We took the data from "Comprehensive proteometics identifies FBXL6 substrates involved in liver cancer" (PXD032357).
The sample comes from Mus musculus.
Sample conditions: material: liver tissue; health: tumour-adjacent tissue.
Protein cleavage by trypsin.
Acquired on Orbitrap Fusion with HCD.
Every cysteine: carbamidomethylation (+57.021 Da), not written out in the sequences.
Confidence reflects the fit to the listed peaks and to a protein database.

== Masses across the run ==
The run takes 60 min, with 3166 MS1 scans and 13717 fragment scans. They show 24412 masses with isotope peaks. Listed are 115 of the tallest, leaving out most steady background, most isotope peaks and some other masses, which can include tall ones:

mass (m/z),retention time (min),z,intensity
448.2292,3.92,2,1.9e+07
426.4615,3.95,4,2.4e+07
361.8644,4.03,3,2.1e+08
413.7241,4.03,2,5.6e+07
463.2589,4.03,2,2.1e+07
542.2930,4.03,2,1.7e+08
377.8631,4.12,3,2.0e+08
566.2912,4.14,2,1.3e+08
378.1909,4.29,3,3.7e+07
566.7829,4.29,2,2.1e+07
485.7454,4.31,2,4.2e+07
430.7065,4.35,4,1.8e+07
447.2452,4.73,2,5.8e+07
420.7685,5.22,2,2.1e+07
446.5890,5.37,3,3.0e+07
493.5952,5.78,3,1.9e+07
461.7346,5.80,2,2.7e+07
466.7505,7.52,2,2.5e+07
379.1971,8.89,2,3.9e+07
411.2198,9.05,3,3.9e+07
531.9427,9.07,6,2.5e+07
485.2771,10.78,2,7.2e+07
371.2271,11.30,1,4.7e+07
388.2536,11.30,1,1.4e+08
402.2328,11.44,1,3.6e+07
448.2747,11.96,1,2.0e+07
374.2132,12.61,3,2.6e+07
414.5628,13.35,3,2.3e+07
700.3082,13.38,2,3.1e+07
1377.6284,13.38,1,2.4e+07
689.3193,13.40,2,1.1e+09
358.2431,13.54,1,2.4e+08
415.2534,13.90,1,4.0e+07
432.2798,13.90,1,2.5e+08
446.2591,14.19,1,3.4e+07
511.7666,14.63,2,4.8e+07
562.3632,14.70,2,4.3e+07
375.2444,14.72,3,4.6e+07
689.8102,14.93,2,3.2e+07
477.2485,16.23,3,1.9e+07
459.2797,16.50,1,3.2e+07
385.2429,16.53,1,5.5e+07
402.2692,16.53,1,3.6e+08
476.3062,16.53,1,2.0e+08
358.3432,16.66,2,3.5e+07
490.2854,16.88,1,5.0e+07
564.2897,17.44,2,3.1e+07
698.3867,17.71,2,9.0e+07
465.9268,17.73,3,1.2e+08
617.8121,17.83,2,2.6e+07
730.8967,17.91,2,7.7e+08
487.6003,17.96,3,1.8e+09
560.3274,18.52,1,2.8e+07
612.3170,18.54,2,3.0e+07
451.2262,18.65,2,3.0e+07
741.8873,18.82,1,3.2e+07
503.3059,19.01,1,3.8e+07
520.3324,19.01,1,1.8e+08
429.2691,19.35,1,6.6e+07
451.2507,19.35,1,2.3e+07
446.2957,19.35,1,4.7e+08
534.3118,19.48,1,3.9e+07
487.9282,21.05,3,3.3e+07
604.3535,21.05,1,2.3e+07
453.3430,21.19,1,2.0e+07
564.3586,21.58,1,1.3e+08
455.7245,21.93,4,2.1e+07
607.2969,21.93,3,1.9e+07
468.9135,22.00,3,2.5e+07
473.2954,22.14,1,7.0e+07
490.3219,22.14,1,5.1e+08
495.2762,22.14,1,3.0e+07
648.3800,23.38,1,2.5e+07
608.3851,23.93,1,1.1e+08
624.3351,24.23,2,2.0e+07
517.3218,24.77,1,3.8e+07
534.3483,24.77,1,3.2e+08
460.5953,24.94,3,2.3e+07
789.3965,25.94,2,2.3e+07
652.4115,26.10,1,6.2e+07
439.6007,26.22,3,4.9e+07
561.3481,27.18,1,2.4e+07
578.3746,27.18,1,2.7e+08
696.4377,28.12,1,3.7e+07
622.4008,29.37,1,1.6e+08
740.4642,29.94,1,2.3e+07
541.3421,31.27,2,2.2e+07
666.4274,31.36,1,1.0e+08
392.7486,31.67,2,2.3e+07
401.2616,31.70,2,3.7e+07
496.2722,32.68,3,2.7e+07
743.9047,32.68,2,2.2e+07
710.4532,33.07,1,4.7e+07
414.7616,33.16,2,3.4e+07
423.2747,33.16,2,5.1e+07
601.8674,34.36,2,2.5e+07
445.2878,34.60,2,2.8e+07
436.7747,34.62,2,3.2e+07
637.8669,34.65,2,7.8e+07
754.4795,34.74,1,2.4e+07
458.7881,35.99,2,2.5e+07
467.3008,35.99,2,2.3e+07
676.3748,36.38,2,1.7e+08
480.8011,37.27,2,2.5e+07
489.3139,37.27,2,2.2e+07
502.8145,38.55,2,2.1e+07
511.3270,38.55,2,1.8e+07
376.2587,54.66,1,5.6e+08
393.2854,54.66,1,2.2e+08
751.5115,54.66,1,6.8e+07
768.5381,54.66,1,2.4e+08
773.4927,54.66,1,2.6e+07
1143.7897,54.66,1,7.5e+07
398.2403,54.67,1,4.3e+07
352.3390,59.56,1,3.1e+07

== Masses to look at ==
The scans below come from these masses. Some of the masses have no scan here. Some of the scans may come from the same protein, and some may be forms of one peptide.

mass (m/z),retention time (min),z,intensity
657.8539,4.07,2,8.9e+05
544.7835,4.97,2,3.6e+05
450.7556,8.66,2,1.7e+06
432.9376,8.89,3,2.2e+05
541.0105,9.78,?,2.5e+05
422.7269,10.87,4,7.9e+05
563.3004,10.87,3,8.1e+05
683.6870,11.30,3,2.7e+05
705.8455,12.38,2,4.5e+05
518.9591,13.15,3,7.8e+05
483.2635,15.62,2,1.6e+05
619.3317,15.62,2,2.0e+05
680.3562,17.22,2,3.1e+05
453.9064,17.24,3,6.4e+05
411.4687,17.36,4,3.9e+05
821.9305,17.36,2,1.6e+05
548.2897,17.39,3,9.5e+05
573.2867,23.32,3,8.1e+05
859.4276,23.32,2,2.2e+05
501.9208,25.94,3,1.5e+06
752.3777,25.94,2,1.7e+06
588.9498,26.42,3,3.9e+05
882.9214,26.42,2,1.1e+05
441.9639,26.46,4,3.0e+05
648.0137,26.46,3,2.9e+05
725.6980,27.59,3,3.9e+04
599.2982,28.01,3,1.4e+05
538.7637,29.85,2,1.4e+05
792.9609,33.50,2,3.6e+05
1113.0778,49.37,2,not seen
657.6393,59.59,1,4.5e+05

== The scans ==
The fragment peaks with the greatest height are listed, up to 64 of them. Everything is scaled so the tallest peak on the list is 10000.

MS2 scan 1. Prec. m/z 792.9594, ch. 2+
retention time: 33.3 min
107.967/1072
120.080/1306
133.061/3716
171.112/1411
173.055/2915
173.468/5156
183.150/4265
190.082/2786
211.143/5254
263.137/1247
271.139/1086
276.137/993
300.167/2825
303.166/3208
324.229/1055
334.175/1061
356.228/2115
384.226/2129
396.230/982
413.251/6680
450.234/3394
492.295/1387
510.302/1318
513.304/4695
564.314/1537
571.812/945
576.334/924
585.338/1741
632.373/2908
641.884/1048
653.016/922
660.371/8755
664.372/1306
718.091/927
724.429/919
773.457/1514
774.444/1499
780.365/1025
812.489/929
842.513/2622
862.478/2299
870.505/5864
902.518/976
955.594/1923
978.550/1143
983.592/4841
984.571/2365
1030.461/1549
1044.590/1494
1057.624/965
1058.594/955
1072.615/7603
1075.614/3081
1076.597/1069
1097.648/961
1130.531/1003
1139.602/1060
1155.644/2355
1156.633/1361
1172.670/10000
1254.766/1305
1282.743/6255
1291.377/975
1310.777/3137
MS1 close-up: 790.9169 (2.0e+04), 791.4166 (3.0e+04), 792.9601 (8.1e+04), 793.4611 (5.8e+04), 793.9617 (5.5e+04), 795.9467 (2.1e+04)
Proposed peptides:
1) GK(+114.04)LPPGPTPLPIIGN: 99%
From: Cytochrome P450 2C37 (Cyp2c37, P56654) (or a close relative)
Peak annotations: 133.061 y1, 171.112 int. IG, 173.055 y2-NH3, 183.150 int. LP-CO, 190.082 y2, 211.143 int. LP, 300.167 b2, 303.166 y3, 324.229 int. LPI, 356.228 int. K(+114.04)L, 396.230 b3-NH3, 413.251 b3, 450.234 int. PPGPT, 492.295 b4-H2O, 510.302 b4, 513.304 y5, 576.334 b11-H2O²⁺, 585.338 b11²⁺, 641.884 b12²⁺, 664.372 b6, 862.478 b8, 978.550 y10, 1058.594 y11-NH3, 1072.615 b10, 1075.614 y11, 1155.644 y12-NH3, 1172.670 y12, 1282.743 b12

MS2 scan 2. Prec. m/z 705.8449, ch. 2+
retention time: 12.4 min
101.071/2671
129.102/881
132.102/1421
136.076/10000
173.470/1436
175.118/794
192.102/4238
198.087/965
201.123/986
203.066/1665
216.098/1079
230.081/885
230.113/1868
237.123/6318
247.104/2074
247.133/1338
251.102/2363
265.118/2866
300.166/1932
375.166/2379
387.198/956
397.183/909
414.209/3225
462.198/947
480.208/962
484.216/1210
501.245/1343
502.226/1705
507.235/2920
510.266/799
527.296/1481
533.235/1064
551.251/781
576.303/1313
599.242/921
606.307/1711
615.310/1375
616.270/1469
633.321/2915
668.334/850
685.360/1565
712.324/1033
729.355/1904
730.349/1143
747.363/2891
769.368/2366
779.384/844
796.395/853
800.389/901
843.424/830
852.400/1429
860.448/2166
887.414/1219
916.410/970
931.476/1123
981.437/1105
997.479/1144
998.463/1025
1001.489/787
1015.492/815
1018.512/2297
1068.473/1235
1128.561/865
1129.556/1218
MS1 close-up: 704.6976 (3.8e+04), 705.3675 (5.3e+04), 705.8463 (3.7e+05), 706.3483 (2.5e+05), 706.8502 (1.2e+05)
Proposed peptides:
1) YTQSALNGK(+114.04)SDI: 99%
From: Metalloreductase STEAP4 (Steap4, Q923B6)
Peak annotations: 101.071 imm(Q), 132.102 y1, 136.076 imm(Y), 198.087 int. QS-H2O, 203.066 int. SD, 216.098 int. QS, 230.113 int. TQ, 237.123 a2, 247.104 b2-H2O, 265.118 b2, 300.166 int. GK(+114.04), 375.166 b3-H2O, 387.198 int. GK(+114.04)S, 414.209 int. NGK(+114.04), 462.198 b4-H2O, 480.208 b4, 501.245 y9-NH3²⁺, 502.226 int. GK(+114.04)SD, 527.296 int. LNGK(+114.04), 533.235 b5-H2O, 551.251 b5, 576.303 y4, 615.310 y5-H2O, 633.321 y5, 729.355 y6-H2O, 747.363 y6, 843.424 y7-NH3, 860.448 y7, 931.476 y8, 1001.489 y9-NH3, 1018.512 y9, 1128.561 y10-H2O, 1129.556 y10-NH3

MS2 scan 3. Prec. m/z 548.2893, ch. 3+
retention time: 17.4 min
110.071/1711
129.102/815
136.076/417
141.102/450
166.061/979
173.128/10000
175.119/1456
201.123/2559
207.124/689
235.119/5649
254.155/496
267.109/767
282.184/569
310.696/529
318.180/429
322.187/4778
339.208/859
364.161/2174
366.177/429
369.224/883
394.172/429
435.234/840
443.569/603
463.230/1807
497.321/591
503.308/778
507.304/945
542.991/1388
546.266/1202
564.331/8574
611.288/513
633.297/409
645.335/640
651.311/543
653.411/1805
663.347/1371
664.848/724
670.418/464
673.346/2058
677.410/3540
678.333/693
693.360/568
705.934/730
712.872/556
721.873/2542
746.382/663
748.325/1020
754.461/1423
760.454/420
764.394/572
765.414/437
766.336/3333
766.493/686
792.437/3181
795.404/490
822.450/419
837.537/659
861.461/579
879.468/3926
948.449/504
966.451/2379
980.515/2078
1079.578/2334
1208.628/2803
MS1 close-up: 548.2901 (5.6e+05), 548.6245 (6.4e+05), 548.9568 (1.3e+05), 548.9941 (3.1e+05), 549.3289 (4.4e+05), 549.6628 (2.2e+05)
Proposed peptides:
1) SLPHEVTSDIK(+114.04)FR: 99%
From: Cytochrome P450 2C37 (Cyp2c37, P56654)
Peak annotations: 110.071 imm(H), 173.128 a2, 175.119 y1, 201.123 b2, 207.124 int. PH-CO, 235.119 int. PH, 267.109 int. HE, 322.187 y2, 339.208 y4²⁺, 364.161 int. PHE, 366.177 int. HEV, 435.234 b4, 463.230 int. PHEV, 546.266 b5-H2O, 564.331 y3, 645.335 b6-H2O, 651.311 int. PHEVTS, 663.347 b6, 673.346 y10²⁺, 677.410 y4, 712.872 y11-H2O²⁺, 721.873 y11²⁺, 746.382 b7-H2O, 764.394 b7, 792.437 y5, 861.461 y6-H2O, 879.468 y6, 948.449 b9-H2O, 966.451 b9, 980.515 y7, 1079.578 y8, 1208.628 y9

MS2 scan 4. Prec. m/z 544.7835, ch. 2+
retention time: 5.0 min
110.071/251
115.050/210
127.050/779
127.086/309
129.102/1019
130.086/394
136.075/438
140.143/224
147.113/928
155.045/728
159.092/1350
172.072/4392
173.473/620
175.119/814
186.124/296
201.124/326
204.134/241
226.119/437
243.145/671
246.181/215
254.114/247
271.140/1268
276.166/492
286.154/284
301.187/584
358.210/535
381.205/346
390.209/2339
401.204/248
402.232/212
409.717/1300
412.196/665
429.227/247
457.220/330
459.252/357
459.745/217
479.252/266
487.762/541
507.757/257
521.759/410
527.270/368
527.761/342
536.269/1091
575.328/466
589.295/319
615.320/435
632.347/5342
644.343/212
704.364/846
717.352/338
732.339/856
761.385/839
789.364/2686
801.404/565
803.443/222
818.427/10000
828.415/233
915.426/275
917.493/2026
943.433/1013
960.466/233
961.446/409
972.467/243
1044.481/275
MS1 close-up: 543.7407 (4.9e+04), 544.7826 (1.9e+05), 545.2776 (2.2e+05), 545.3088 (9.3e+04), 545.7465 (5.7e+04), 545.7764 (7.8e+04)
Proposed peptides:
1) GNVWK(+114.04)NTR: 99%
From: Cytochrome P450 2C37 (Cyp2c37, P56654) (or a close relative)
Peak annotations: 155.045 b2-NH3, 159.092 imm(W), 172.072 b2, 175.119 y1, 243.145 a3, 254.114 b3-NH3, 271.140 b3, 276.166 y2, 286.154 int. VW, 390.209 y3, 401.204 y5-NH3²⁺, 409.717 y5²⁺, 429.227 a4, 457.220 b4, 459.252 y6²⁺, 507.757 y7-NH3²⁺, 536.269 prec-NH3²⁺, 615.320 y4-NH3, 632.347 y4, 801.404 y5-NH3, 818.427 y5, 917.493 y6

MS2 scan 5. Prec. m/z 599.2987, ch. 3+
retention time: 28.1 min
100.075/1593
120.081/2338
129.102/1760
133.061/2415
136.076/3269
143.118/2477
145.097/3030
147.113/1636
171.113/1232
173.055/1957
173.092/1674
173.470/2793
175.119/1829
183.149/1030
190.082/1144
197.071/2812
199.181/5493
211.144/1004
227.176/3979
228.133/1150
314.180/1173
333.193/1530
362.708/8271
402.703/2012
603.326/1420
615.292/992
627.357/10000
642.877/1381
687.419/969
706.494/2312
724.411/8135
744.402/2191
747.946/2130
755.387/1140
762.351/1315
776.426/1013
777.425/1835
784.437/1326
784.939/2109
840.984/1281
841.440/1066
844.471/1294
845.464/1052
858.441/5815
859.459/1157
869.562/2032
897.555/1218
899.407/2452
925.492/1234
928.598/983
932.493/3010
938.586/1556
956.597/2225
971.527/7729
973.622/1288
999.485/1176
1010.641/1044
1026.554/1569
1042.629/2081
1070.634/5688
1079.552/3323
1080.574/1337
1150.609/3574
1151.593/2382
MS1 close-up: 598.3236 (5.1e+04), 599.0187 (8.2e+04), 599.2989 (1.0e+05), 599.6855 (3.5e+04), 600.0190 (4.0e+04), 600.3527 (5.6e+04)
Proposed peptides:
1) ATN(+0.98)GMGLAFSK(+114.04)GNVWK: 90%
From: Cytochrome P450 2C37 (Cyp2c37, P56654)
Peak annotations: 120.081 imm(F), 129.102 y1-H2O, 145.097 a2, 147.113 y1, 173.092 b2, 333.193 y2, 603.326 y5, 845.464 y6, 932.493 y7, 1079.552 y8, 1150.609 y9

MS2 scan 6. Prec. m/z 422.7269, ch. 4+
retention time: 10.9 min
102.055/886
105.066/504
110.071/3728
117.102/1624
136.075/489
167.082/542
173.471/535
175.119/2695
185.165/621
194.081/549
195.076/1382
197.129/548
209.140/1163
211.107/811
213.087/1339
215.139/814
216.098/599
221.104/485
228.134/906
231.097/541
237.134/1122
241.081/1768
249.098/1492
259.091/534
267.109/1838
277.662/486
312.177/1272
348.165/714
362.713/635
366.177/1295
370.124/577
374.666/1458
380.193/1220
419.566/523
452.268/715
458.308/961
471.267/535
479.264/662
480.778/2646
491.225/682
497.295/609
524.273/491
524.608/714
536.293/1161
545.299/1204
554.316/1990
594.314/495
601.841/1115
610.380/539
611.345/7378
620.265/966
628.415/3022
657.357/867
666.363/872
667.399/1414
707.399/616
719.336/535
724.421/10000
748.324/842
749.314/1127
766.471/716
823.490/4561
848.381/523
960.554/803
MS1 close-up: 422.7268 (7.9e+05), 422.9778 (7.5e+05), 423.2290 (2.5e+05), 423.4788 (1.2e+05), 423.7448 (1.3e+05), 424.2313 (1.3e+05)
Proposed peptides:
1) VQEEIEHVIGK(+114.04)HR: 99%
From: Cytochrome P450 2C37 (Cyp2c37, P56654) (or a close relative)
Peak annotations: 102.055 imm(E), 110.071 imm(H), 175.119 y1, 209.140 int. HV-CO, 211.107 b2-NH3, 228.134 b2, 231.097 int. EE-CO, 237.134 int. HV, 241.081 int. EE-H2O, 249.098 int. EH-H2O, 259.091 int. EE, 267.109 int. EH, 277.662 y3²⁺, 312.177 y2, 348.165 int. EHV-H2O, 362.713 y5²⁺, 366.177 int. EHV, 380.193 int. IEH, 479.264 int. IEHV, 480.778 y7²⁺, 536.293 y8-H2O²⁺, 545.299 y8²⁺, 554.316 y3, 594.314 y4-NH3, 601.841 y9²⁺, 657.357 y10-H2O²⁺, 666.363 y10²⁺, 707.399 y5-NH3, 724.421 y5, 823.490 y6, 848.381 b7-NH3, 960.554 y7

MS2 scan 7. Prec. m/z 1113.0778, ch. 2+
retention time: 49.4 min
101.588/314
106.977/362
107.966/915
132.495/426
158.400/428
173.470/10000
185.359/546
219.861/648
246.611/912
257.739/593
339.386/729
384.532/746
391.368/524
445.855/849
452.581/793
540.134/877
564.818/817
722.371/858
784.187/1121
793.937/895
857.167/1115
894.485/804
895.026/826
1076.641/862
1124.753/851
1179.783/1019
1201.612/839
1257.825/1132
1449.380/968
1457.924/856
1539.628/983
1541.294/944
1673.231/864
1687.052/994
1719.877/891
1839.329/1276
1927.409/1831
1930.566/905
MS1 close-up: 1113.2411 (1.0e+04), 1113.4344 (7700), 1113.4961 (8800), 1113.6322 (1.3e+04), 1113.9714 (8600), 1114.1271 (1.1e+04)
Proposed peptides: no confident match

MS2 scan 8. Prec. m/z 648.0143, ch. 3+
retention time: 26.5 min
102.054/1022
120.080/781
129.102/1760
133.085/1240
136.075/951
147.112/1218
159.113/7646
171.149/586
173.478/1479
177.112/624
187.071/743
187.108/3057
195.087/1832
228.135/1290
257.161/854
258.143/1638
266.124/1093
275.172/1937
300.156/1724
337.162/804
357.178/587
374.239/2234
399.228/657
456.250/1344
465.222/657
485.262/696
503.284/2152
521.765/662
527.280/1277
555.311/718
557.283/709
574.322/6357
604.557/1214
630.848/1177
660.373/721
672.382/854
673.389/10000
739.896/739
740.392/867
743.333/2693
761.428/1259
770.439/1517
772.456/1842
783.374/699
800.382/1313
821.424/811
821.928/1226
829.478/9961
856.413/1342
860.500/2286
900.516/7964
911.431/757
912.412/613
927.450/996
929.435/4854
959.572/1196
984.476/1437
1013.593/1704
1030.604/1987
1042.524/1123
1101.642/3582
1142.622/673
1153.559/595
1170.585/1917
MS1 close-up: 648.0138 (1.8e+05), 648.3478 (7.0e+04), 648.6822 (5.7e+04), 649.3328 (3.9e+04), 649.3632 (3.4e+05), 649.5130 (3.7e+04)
Proposed peptides:
1) SVGK(+114.04)ANEELAGVVAEVQK: 99%
From: Arginase-1 (Arg1, Q61176)
Peak annotations: 102.054 imm(E), 129.102 y1-H2O, 147.112 y1, 159.113 a2, 187.108 b2, 228.135 int. VQ, 257.161 y2-H2O, 258.143 y2-NH3, 275.172 y2, 300.156 int. VAE, 357.178 int. EVQ, 374.239 y3, 465.222 b8²⁺, 503.284 y4, 521.765 b9²⁺, 557.283 b10²⁺, 574.322 y5, 673.389 y6, 772.456 y7, 783.374 b7-NH3, 800.382 b7, 829.478 y8, 900.516 y9, 911.431 b8-H2O, 912.412 b8-NH3, 929.435 b8, 1013.593 y10, 1042.524 b9, 1153.559 b11-NH3, 1170.585 b11

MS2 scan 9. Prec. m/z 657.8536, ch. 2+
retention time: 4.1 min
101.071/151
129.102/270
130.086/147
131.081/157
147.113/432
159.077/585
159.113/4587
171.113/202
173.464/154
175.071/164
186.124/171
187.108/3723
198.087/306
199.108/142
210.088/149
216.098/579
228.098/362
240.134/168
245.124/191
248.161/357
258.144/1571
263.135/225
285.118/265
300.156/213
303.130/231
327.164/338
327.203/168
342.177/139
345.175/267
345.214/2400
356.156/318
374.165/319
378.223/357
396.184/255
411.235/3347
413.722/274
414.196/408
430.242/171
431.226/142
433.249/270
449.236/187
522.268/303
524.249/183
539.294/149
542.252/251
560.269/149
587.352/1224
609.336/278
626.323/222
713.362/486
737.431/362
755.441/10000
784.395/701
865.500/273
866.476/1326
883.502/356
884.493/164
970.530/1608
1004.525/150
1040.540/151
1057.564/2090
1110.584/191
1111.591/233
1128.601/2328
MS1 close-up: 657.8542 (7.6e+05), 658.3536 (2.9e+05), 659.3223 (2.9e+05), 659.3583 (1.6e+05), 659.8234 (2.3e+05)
Proposed peptides:
1) SVASSQPAK(+114.04)PTK: 99%
From: Tight junction protein 1 (Tjp1, P39447)
Peak annotations: 101.071 imm(Q), 129.102 y1-H2O, 130.086 y1-NH3, 131.081 int. AS-CO, 147.113 y1, 159.077 int. AS, 159.113 a2, 171.113 int. VA, 175.071 int. SS, 187.108 b2, 198.087 int. SQ-H2O, 199.108 int. PT, 216.098 int. SQ, 240.134 b3-H2O, 248.161 y2, 258.144 b3, 285.118 int. SSQ-H2O, 303.130 int. SSQ, 327.164 b4-H2O, 327.203 y3-H2O, 345.175 b4, 345.214 y3, 374.165 int. ASSQ, 378.223 y6²⁺, 411.235 int. PAK(+114.04), 414.196 b5-H2O, 433.249 y7-H2O²⁺, 539.294 int. QPAK(+114.04), 542.252 b6-H2O, 560.269 b6, 587.352 y4, 609.336 int. PAK(+114.04)PT, 737.431 y6-H2O, 755.441 y6, 866.476 y7-NH3, 883.502 y7, 970.530 y8, 1040.540 y9-NH3, 1057.564 y9, 1110.584 y10-H2O, 1111.591 y10-H2O isotope, 1128.601 y10

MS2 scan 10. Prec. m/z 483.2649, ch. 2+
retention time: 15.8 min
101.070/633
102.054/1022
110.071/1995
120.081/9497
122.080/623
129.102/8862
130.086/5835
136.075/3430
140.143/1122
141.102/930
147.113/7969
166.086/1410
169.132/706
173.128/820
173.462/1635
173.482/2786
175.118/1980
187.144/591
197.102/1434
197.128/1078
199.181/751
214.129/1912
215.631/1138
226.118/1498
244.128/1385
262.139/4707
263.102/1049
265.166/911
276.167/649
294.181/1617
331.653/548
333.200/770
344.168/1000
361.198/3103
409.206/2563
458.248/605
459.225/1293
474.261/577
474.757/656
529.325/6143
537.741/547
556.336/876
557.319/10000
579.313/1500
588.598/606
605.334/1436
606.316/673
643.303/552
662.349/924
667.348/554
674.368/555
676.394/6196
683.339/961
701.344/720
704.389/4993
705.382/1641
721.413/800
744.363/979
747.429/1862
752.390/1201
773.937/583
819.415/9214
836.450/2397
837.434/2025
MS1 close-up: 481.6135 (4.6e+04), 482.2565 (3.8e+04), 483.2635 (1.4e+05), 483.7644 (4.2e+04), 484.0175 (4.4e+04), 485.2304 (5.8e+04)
Proposed peptides:
1) GRFPVFDK: 99%
From: Cytochrome P450 2C37 (Cyp2c37, P56654)
Peak annotations: 120.081 imm(F), 129.102 y1-H2O, 130.086 y1-NH3, 147.113 y1, 169.132 int. PV-CO, 197.102 b2-NH3, 197.128 int. PV, 214.129 b2, 244.128 y2-H2O, 262.139 y2, 263.102 int. FD, 333.200 a3, 344.168 b3-NH3, 361.198 b3, 409.206 y3, 458.248 b4, 459.225 int. PVFD, 474.261 prec-H2O²⁺, 474.757 prec-NH3²⁺, 529.325 a5, 557.319 b5, 605.334 y5, 676.394 a6, 704.389 b6, 752.390 y6, 819.415 b7

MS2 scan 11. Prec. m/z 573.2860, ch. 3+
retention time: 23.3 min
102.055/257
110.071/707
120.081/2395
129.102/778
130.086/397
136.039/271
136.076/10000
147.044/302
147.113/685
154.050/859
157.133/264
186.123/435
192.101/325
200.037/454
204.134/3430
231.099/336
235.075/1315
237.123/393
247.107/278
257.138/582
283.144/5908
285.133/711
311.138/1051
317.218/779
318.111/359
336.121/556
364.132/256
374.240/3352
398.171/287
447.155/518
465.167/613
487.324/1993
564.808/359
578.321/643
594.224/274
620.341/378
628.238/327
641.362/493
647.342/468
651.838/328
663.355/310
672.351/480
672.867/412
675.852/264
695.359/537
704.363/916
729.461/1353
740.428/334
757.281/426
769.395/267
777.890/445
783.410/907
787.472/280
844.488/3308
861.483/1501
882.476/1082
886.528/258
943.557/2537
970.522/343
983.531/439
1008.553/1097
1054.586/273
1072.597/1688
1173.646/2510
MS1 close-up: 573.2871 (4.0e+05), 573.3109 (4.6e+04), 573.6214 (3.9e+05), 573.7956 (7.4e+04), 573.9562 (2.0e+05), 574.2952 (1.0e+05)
Proposed peptides:
1) YFSM(+15.99)TEVDK(+114.04)LGIGK: 99%
From: Arginase-1 (Arg1, Q61176)
Peak annotations: 102.055 imm(E), 120.081 imm(F), 129.102 y1-H2O, 130.086 y1-NH3, 136.076 imm(Y), 147.113 y1, 186.123 y2-H2O, 204.134 y2, 231.099 int. TE, 235.075 int. SM(+15.99), 283.144 a2, 311.138 b2, 317.218 y3, 318.111 int. SM(+15.99)T-H2O, 336.121 int. SM(+15.99)T, 374.240 y4, 398.171 b3, 465.167 int. SM(+15.99)TE, 487.324 y5, 578.321 y10-H2O²⁺, 628.238 b5-H2O, 651.838 y11-H2O²⁺, 695.359 y12-H2O²⁺, 704.363 y12²⁺, 729.461 y6, 757.281 b6-H2O, 777.890 y13²⁺, 844.488 y7, 943.557 y8, 1054.586 y9-H2O, 1072.597 y9, 1173.646 y10

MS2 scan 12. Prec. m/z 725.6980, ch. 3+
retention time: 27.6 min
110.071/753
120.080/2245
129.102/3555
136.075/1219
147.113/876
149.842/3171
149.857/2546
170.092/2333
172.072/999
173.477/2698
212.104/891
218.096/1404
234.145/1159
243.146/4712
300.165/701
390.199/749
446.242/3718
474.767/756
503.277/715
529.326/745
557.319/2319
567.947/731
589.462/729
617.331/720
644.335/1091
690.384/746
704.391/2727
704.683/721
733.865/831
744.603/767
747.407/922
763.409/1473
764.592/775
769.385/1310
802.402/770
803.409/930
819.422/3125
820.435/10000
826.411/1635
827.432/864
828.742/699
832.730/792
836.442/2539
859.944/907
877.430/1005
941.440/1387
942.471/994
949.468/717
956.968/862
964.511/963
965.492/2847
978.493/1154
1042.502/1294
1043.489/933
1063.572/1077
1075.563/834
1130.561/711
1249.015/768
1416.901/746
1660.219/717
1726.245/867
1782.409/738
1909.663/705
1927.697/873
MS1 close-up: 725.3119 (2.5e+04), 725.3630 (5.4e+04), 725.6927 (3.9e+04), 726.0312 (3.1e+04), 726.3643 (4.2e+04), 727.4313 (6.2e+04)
Proposed peptides:
1) GRFPVFDK(+114.04)ATN(+0.98)GM(+15.99)GLAFSK selected as M+1: 80%
From: Cytochrome P450 2C37 (Cyp2c37, P56654), if the peptide is right
Peak annotations: 120.080 imm(F), 129.102 y1-H2O, 147.113 y1, 234.145 y2, 529.326 a5, 557.319 b5, 617.331 b10²⁺, 704.391 b6, 769.385 y7, 802.402 b7-NH3, 803.409 b7-NH3 isotope, 819.422 b7, 826.411 y8, 941.440 y9, 978.493 y10-CH4SO, 1042.502 y10

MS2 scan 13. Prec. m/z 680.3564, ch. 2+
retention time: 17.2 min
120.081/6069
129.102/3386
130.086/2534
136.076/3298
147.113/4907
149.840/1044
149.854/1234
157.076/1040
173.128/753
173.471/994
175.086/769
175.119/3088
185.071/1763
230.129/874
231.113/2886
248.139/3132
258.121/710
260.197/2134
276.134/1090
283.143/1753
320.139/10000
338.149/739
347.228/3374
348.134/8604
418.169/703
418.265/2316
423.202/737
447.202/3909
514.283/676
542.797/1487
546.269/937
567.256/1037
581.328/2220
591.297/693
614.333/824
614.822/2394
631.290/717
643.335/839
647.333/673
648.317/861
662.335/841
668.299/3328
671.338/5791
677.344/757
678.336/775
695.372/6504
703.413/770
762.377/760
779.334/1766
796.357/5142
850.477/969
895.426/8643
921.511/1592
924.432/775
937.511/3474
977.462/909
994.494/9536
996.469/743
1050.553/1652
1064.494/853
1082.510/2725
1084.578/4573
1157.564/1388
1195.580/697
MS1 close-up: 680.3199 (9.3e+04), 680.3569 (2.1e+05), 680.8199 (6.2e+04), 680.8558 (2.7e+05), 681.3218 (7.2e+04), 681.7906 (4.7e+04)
Proposed peptides:
1) QFFK(+114.04)NYASIK: 99%
From: Cytochrome P450 2C37 (Cyp2c37, P56654)
Peak annotations: 120.081 imm(F), 129.102 y1-H2O, 130.086 y1-NH3, 136.076 imm(Y), 147.113 y1, 248.139 a2, 258.121 b2-H2O, 260.197 y2, 276.134 b2, 347.228 y3, 418.265 y4, 423.202 b3, 542.797 y8²⁺, 581.328 y5, 647.333 b4-H2O, 648.317 b4-NH3, 695.372 y6, 924.432 b6-H2O, 937.511 y7, 1082.510 b8-H2O, 1084.578 y8, 1195.580 b9-H2O

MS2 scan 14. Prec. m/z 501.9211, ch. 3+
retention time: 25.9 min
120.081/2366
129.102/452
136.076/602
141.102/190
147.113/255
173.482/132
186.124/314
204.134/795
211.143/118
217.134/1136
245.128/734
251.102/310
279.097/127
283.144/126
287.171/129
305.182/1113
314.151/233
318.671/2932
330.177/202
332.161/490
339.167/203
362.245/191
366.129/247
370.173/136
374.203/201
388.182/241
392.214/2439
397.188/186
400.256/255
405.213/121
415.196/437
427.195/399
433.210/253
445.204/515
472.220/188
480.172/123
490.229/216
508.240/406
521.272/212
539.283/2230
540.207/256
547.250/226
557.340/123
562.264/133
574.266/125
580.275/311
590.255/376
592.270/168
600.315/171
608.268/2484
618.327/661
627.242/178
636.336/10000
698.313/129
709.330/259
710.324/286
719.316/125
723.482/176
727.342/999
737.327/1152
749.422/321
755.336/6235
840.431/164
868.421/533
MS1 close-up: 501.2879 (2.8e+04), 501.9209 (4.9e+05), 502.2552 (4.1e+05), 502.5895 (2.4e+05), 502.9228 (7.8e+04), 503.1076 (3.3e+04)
Proposed peptides:
1) K(+114.04)SDYFIPFSTGK: 99%
From: Cytochrome P450 2C37 (Cyp2c37, P56654)
Peak annotations: 120.081 imm(F), 129.102 y1-H2O, 136.076 imm(Y), 147.113 y1, 186.124 y2-H2O, 204.134 y2, 211.143 int. IP, 217.134 int. PF-CO, 245.128 int. PF, 251.102 int. DY-CO, 279.097 int. DY, 287.171 y3-H2O, 305.182 y3, 314.151 int. PFS-H2O, 318.671 y6²⁺, 330.177 b2, 332.161 int. PFS, 366.129 int. SDY, 374.203 y4-H2O, 392.214 y4, 427.195 b3-H2O, 433.210 int. PFST, 445.204 b3, 490.229 int. PFSTG, 521.272 y5-H2O, 539.283 y5, 580.275 a4, 590.255 b4-H2O, 608.268 b4, 618.327 y6-H2O, 636.336 y6, 727.342 a5, 737.327 b5-H2O, 749.422 y7, 755.336 b5, 868.421 b6

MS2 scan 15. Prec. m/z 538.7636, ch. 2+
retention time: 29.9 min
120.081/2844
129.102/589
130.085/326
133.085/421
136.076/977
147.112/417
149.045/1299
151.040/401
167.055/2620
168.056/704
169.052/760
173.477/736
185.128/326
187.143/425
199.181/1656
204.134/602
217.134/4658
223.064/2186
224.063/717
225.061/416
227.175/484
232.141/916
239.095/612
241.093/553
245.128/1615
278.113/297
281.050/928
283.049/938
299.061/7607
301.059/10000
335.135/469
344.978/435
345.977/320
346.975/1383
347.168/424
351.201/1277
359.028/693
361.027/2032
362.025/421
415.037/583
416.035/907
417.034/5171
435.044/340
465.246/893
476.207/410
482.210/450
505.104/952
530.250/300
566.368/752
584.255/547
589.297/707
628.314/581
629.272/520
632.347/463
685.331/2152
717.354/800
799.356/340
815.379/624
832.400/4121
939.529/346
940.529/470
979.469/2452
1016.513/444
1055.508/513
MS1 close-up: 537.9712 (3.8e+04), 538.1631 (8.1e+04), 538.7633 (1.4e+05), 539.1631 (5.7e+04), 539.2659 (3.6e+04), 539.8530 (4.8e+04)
Proposed peptides: unassigned

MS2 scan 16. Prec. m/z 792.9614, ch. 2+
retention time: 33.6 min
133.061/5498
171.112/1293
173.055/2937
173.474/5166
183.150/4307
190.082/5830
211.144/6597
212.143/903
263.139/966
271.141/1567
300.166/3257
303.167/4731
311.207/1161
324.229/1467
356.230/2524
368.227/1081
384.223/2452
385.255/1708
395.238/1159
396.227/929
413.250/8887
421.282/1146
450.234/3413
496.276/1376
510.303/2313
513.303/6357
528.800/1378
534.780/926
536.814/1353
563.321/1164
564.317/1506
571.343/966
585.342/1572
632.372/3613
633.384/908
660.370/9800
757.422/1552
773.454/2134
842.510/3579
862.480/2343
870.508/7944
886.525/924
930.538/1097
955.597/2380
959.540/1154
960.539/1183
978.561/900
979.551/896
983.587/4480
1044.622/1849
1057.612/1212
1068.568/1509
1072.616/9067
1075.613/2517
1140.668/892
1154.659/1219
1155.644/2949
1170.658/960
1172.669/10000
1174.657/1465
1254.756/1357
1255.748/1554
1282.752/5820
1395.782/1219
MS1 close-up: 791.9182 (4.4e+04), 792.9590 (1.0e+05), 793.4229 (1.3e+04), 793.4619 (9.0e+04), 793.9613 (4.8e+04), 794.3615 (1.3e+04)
The same precursor as scan 1 and at about the same time. Recurring here: scan 1's b12, y1, y2, y3, y5, y10, y11 and y12.
Proposed peptides:
1) GK(+114.04)LPPGPTPLPIIGN: 99%
From: Cytochrome P450 2C37 (Cyp2c37, P56654) (or a close relative)
Peak annotations: 133.061 y1, 171.112 int. IG, 173.055 y2-NH3, 183.150 int. LP-CO, 190.082 y2, 211.144 int. LP, 300.166 b2, 303.167 y3, 324.229 int. LPI, 356.230 int. K(+114.04)L, 385.255 a3, 395.238 b3-H2O, 396.227 b3-NH3, 413.250 b3, 421.282 int. PLPI, 450.234 int. PPGPT, 496.276 y5-NH3, 510.303 b4, 513.303 y5, 536.814 b10²⁺, 563.321 int. PGPTPL, 585.342 b11²⁺, 862.480 b8, 959.540 b9, 960.539 b9 isotope, 978.561 y10, 1044.622 a10, 1057.612 y11-H2O, 1072.616 b10, 1075.613 y11, 1154.659 y12-H2O, 1155.644 y12-NH3, 1172.669 y12, 1254.756 a12, 1282.752 b12

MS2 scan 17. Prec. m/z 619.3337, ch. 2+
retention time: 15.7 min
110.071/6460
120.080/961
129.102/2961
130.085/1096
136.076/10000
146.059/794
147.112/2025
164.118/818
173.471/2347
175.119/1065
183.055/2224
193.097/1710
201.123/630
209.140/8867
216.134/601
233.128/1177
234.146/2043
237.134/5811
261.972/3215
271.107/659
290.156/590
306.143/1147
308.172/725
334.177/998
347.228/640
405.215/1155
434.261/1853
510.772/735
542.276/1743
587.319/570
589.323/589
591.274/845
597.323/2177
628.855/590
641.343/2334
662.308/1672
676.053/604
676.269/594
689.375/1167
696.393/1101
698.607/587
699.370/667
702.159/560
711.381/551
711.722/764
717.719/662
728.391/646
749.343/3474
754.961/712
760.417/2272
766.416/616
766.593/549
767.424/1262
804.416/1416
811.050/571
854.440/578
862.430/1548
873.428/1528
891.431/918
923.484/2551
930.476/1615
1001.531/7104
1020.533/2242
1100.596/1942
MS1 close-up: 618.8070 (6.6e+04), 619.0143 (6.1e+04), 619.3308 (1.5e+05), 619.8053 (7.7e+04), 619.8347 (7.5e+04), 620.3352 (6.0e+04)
Proposed peptides:
1) HVAYAVYSLSK: 99%
From: Murinoglobulin-1 (Mug1, P28665) (or a close relative)
Peak annotations: 110.071 imm(H), 129.102 y1-H2O, 130.085 y1-NH3, 136.076 imm(Y), 147.112 y1, 201.123 int. SL, 209.140 a2, 216.134 y2-H2O, 234.146 y2, 237.134 b2, 290.156 b3-H2O, 306.143 int. AYA, 308.172 b3, 334.177 int. VAY, 347.228 y3, 405.215 int. VAYA, 434.261 y4, 542.276 b5, 597.323 y5, 641.343 b6, 696.393 y6, 767.424 y7, 873.428 b8-H2O, 891.431 b8, 1001.531 y9, 1100.596 y10

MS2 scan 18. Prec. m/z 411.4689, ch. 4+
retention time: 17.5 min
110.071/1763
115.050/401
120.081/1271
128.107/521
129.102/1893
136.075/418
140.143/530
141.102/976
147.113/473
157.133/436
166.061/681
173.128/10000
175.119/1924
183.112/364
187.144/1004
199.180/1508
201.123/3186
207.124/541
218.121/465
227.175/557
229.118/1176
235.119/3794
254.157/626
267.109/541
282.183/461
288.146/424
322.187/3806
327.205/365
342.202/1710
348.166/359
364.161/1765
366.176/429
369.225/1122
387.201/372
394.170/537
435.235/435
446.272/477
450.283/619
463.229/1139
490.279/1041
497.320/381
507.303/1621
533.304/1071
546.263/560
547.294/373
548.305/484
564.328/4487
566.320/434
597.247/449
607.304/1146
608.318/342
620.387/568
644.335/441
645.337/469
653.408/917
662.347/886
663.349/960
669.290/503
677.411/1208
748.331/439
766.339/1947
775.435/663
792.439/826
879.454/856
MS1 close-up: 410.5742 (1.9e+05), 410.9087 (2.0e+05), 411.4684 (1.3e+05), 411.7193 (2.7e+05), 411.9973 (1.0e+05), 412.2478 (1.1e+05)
The same neutral mass as scan 3, in a different charge state and at about the same time. Recurring here: scan 3's b2, b4, b6, y1, y2, y3, y4 and y5.
Proposed peptides:
1) SLPHEVTSDIK(+114.04)FR: 99%
From: Cytochrome P450 2C37 (Cyp2c37, P56654)
Peak annotations: 110.071 imm(H), 120.081 imm(F), 173.128 a2, 175.119 y1, 183.112 b2-H2O, 201.123 b2, 207.124 int. PH-CO, 218.121 b4²⁺, 229.118 int. EV, 235.119 int. PH, 267.109 int. HE, 322.187 y2, 348.166 int. HEV-H2O, 364.161 int. PHE, 366.176 int. HEV, 435.235 b4, 463.229 int. PHEV, 546.263 b5-H2O, 547.294 y3-NH3, 564.328 y3, 645.337 b6-H2O, 663.349 b6, 677.411 y4, 792.439 y5

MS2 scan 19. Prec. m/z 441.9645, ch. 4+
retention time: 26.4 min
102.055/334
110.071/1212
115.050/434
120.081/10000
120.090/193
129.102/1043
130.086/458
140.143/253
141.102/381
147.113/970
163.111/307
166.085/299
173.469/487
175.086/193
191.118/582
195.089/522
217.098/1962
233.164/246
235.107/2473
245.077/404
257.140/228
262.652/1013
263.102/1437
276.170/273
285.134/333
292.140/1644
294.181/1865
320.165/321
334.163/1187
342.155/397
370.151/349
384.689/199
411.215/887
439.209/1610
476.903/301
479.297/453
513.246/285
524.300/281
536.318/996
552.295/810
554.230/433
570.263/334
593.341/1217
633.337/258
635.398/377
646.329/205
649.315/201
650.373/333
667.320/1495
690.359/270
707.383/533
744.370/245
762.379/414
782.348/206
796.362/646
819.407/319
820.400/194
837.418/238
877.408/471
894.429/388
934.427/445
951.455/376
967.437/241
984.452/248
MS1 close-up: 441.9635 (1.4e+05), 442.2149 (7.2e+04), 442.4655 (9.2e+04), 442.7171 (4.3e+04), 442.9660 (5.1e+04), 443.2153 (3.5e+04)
Proposed peptides:
1) FDPGHFLDENGK(+114.04)FK: 98%
From: Cytochrome P450 2C37 (Cyp2c37, P56654) (or a close relative)
Peak annotations: 102.055 imm(E), 110.071 imm(H), 120.081 imm(F), 129.102 y1-H2O, 130.086 y1-NH3, 147.113 y1, 195.089 int. GH, 235.107 a2, 245.077 int. DE, 257.140 int. HF-CO, 263.102 b2, 276.170 y2-H2O, 285.134 int. HF, 292.140 int. PGH, 294.181 y2, 342.155 int. GHF, 439.209 int. PGHF, 513.246 int. HFLD, 536.318 y3, 552.295 int. PGHFL, 554.230 b5, 593.341 y4, 667.320 int. PGHFLD, 690.359 y5-NH3, 707.383 y5, 819.407 y6-NH3, 934.427 y7-NH3, 951.455 y7

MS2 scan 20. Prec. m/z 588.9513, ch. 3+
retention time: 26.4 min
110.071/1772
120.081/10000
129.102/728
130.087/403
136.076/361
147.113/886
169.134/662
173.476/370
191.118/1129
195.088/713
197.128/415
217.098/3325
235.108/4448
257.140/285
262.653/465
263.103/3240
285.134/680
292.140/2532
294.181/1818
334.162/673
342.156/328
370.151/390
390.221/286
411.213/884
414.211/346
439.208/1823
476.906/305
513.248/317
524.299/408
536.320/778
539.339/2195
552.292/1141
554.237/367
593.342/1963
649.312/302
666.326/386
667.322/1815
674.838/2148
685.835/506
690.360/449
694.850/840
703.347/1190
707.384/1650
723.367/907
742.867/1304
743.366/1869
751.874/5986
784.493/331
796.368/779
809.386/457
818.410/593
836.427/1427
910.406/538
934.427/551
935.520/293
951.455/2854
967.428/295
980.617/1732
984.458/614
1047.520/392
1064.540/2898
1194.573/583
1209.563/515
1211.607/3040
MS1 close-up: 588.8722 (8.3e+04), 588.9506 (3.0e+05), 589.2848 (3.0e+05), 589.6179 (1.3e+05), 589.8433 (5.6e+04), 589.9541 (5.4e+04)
The same neutral mass as scan 19, in a different charge state and at about the same time. The peaks in common include that scan's b2, b5, y1, y2, y3, y4, y5 and y7.
Proposed peptides:
1) FDPGHFLDENGK(+114.04)FK: 99%
From: Cytochrome P450 2C37 (Cyp2c37, P56654) (or a close relative)
Peak annotations: 110.071 imm(H), 120.081 imm(F), 129.102 y1-H2O, 130.087 y1-NH3, 147.113 y1, 195.088 int. GH, 235.108 a2, 257.140 int. HF-CO, 263.103 b2, 285.134 int. HF, 292.140 int. PGH, 294.181 y2, 342.156 int. GHF, 414.211 int. NGK(+114.04), 439.208 int. PGHF, 513.248 int. HFLD, 536.320 y3, 552.292 int. PGHFL, 554.237 b5, 593.342 y4, 666.326 y10-NH3²⁺, 667.322 int. PGHFLD, 674.838 y10²⁺, 690.360 y5-NH3, 703.347 y11²⁺, 707.384 y5, 742.867 y12-H2O²⁺, 743.366 y12-NH3²⁺, 751.874 y12²⁺, 809.386 y13²⁺, 818.410 y6-H2O, 836.427 y6, 934.427 y7-NH3, 951.455 y7, 1047.520 y8-NH3, 1064.540 y8, 1194.573 y9-NH3, 1211.607 y9

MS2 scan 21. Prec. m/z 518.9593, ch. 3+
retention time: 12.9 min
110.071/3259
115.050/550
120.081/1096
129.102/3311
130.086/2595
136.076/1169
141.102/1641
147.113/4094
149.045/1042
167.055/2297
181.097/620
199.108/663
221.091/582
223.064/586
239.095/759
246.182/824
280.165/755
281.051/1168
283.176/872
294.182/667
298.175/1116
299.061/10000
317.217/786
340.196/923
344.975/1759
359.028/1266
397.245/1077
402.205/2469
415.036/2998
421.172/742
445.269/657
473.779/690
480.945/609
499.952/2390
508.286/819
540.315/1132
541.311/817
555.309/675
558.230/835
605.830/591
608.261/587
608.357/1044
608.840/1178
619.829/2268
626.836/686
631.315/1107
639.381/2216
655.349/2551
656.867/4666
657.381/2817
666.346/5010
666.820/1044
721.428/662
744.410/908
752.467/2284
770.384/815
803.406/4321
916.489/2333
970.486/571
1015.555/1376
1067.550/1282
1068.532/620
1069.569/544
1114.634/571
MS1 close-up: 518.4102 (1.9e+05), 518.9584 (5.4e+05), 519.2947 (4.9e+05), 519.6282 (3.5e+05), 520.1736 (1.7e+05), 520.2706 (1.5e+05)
Proposed peptides:
1) K(+114.04)PTVVLHGYEAVK: 99%
From: Cytochrome P450 2C37 (Cyp2c37, P56654) (or a close relative)
Peak annotations: 110.071 imm(H), 129.102 y1-H2O, 130.086 y1-NH3, 136.076 imm(Y), 147.113 y1, 181.097 int. PT-H2O, 199.108 int. PT, 221.091 int. GY, 246.182 y2, 280.165 int. PTV-H2O, 298.175 int. PTV, 317.217 y3, 340.196 b2, 397.245 int. PTVV, 402.205 y7²⁺, 421.172 int. GYEA, 445.269 b7²⁺, 473.779 b8²⁺, 508.286 y9²⁺, 540.315 b4, 555.309 b9²⁺, 619.829 b10²⁺, 639.381 b5, 655.349 b11²⁺, 656.867 y12²⁺, 666.346 y6, 752.467 b6, 803.406 y7, 916.489 y8, 1015.555 y9, 1114.634 y10

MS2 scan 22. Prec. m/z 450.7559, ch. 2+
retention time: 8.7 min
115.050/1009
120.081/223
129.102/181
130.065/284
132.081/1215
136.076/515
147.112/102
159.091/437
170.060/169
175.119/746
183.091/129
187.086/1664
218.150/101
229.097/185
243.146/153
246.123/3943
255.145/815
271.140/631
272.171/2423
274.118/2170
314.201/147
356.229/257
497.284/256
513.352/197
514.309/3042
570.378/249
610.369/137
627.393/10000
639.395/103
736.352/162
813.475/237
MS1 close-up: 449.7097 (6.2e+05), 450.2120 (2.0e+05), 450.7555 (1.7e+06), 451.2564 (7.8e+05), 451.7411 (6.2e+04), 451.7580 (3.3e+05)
Proposed peptides:
1) SWGRPLGK: 70%
From: Unknown protein (unknown, Q62503), if the peptide is right
Peak annotations: 129.102 y1-H2O, 147.112 y1, 159.091 imm(W), 246.123 a2, 274.118 b2, 314.201 y6²⁺, 570.378 y5, 610.369 y6-NH3, 627.393 y6, 813.475 y7

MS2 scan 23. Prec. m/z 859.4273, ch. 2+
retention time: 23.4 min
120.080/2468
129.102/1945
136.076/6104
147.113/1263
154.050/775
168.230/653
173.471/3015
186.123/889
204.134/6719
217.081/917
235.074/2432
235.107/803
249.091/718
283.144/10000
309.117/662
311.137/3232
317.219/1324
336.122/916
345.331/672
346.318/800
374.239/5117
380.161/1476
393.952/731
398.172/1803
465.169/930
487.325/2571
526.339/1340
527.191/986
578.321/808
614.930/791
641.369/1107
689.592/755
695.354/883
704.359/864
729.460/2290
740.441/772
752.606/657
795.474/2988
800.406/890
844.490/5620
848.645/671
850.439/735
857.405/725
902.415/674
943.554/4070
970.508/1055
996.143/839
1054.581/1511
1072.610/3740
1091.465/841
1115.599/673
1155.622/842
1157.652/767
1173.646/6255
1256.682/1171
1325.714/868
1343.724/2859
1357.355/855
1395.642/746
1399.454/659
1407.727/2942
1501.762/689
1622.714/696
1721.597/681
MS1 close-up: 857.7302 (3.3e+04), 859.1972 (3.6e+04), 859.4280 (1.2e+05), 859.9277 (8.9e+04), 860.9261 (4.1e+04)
Same neutral mass as scan 11, in a different charge state and at about the same time. The peaks in common include that scan's y4, y5, y6, y7, y8, y9, y10 and y12²⁺.
Proposed peptides:
1) YFSM(+15.99)TEVDK(+114.04)LGIGK: 99%
From: Arginase-1 (Arg1, Q61176)
Peak annotations: 120.080 imm(F), 129.102 y1-H2O, 136.076 imm(Y), 147.113 y1, 186.123 y2-H2O, 204.134 y2, 235.074 int. SM(+15.99), 235.107 int. FS, 249.091 int. M(+15.99)T, 283.144 a2, 311.137 b2, 317.219 y3, 336.122 int. SM(+15.99)T, 374.239 y4, 380.161 b3-H2O, 398.172 b3, 487.325 y5, 527.191 b4-H2O, 578.321 y10-H2O²⁺, 695.354 y12-H2O²⁺, 704.359 y12²⁺, 729.460 y6, 844.490 y7, 943.554 y8, 1054.581 y9-H2O, 1072.610 y9, 1155.622 y10-H2O, 1173.646 y10, 1256.682 y11-CH4SO, 1343.724 y12-CH4SO, 1407.727 y12

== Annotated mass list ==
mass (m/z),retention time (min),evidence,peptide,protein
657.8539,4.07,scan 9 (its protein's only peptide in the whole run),SVASSQPAK(+114.04)PTK,Tjp1 (rests on one peptide)
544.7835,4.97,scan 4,GNVWK(+114.04)NTR,Cyp2c37 (or a close relative)
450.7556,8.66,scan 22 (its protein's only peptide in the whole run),SWGRPLGK (uncertain),"unknown, if the peptide is right (rests on one peptide)"
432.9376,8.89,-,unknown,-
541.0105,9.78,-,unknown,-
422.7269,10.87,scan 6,VQEEIEHVIGK(+114.04)HR,Cyp2c37 (or a close relative)
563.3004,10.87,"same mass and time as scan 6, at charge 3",VQEEIEHVIGK(+114.04)HR,Cyp2c37 (or a close relative)
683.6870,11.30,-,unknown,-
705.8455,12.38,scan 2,YTQSALNGK(+114.04)SDI,Steap4
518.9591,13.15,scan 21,K(+114.04)PTVVLHGYEAVK,Cyp2c37 (or a close relative)
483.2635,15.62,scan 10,GRFPVFDK,Cyp2c37
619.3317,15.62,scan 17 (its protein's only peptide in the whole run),HVAYAVYSLSK,Mug1 (or a close relative) (rests on one peptide)
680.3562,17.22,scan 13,QFFK(+114.04)NYASIK,Cyp2c37
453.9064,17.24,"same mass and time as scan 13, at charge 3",QFFK(+114.04)NYASIK,Cyp2c37
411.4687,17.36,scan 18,SLPHEVTSDIK(+114.04)FR,Cyp2c37
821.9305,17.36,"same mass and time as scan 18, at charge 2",SLPHEVTSDIK(+114.04)FR,Cyp2c37
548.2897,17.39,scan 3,SLPHEVTSDIK(+114.04)FR,Cyp2c37
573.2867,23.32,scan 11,YFSM(+15.99)TEVDK(+114.04)LGIGK,Arg1
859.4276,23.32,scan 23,YFSM(+15.99)TEVDK(+114.04)LGIGK,Arg1
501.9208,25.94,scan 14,K(+114.04)SDYFIPFSTGK,Cyp2c37
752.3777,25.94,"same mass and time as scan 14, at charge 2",K(+114.04)SDYFIPFSTGK,Cyp2c37
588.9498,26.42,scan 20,FDPGHFLDENGK(+114.04)FK,Cyp2c37 (or a close relative)
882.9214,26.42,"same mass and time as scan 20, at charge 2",FDPGHFLDENGK(+114.04)FK,Cyp2c37 (or a close relative)
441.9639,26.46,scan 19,FDPGHFLDENGK(+114.04)FK,Cyp2c37 (or a close relative)
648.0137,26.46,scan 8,SVGK(+114.04)ANEELAGVVAEVQK,Arg1
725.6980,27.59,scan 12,GRFPVFDK(+114.04)ATN(+0.98)GM(+15.99)GLAFSK selected as M+1 (uncertain),"Cyp2c37, if the peptide is right"
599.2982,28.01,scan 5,ATN(+0.98)GMGLAFSK(+114.04)GNVWK,Cyp2c37
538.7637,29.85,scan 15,unknown,-
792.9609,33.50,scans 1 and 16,GK(+114.04)LPPGPTPLPIIGN,Cyp2c37 (or a close relative)
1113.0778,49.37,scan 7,unknown,-
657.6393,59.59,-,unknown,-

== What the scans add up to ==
- Scans 1, 3, 4, 5, 6, 10, 13, 14, 16, 18, 19, 20 and 21: 10 peptides of Cytochrome P450 2C37 (Cyp2c37, P56654). These scans cover residues 27-41, 72-84, 98-124, 232-241, 323-335, 365-377 and 407-432 of its 490 residues. 5 of the peptides could also come from a close relative. Scan 12 may belong here too.
- Scans 8, 11 and 23: 2 peptides of Arginase-1 (Arg1, Q61176). These scans cover residues 72-89 and 197-210 of its 323 residues.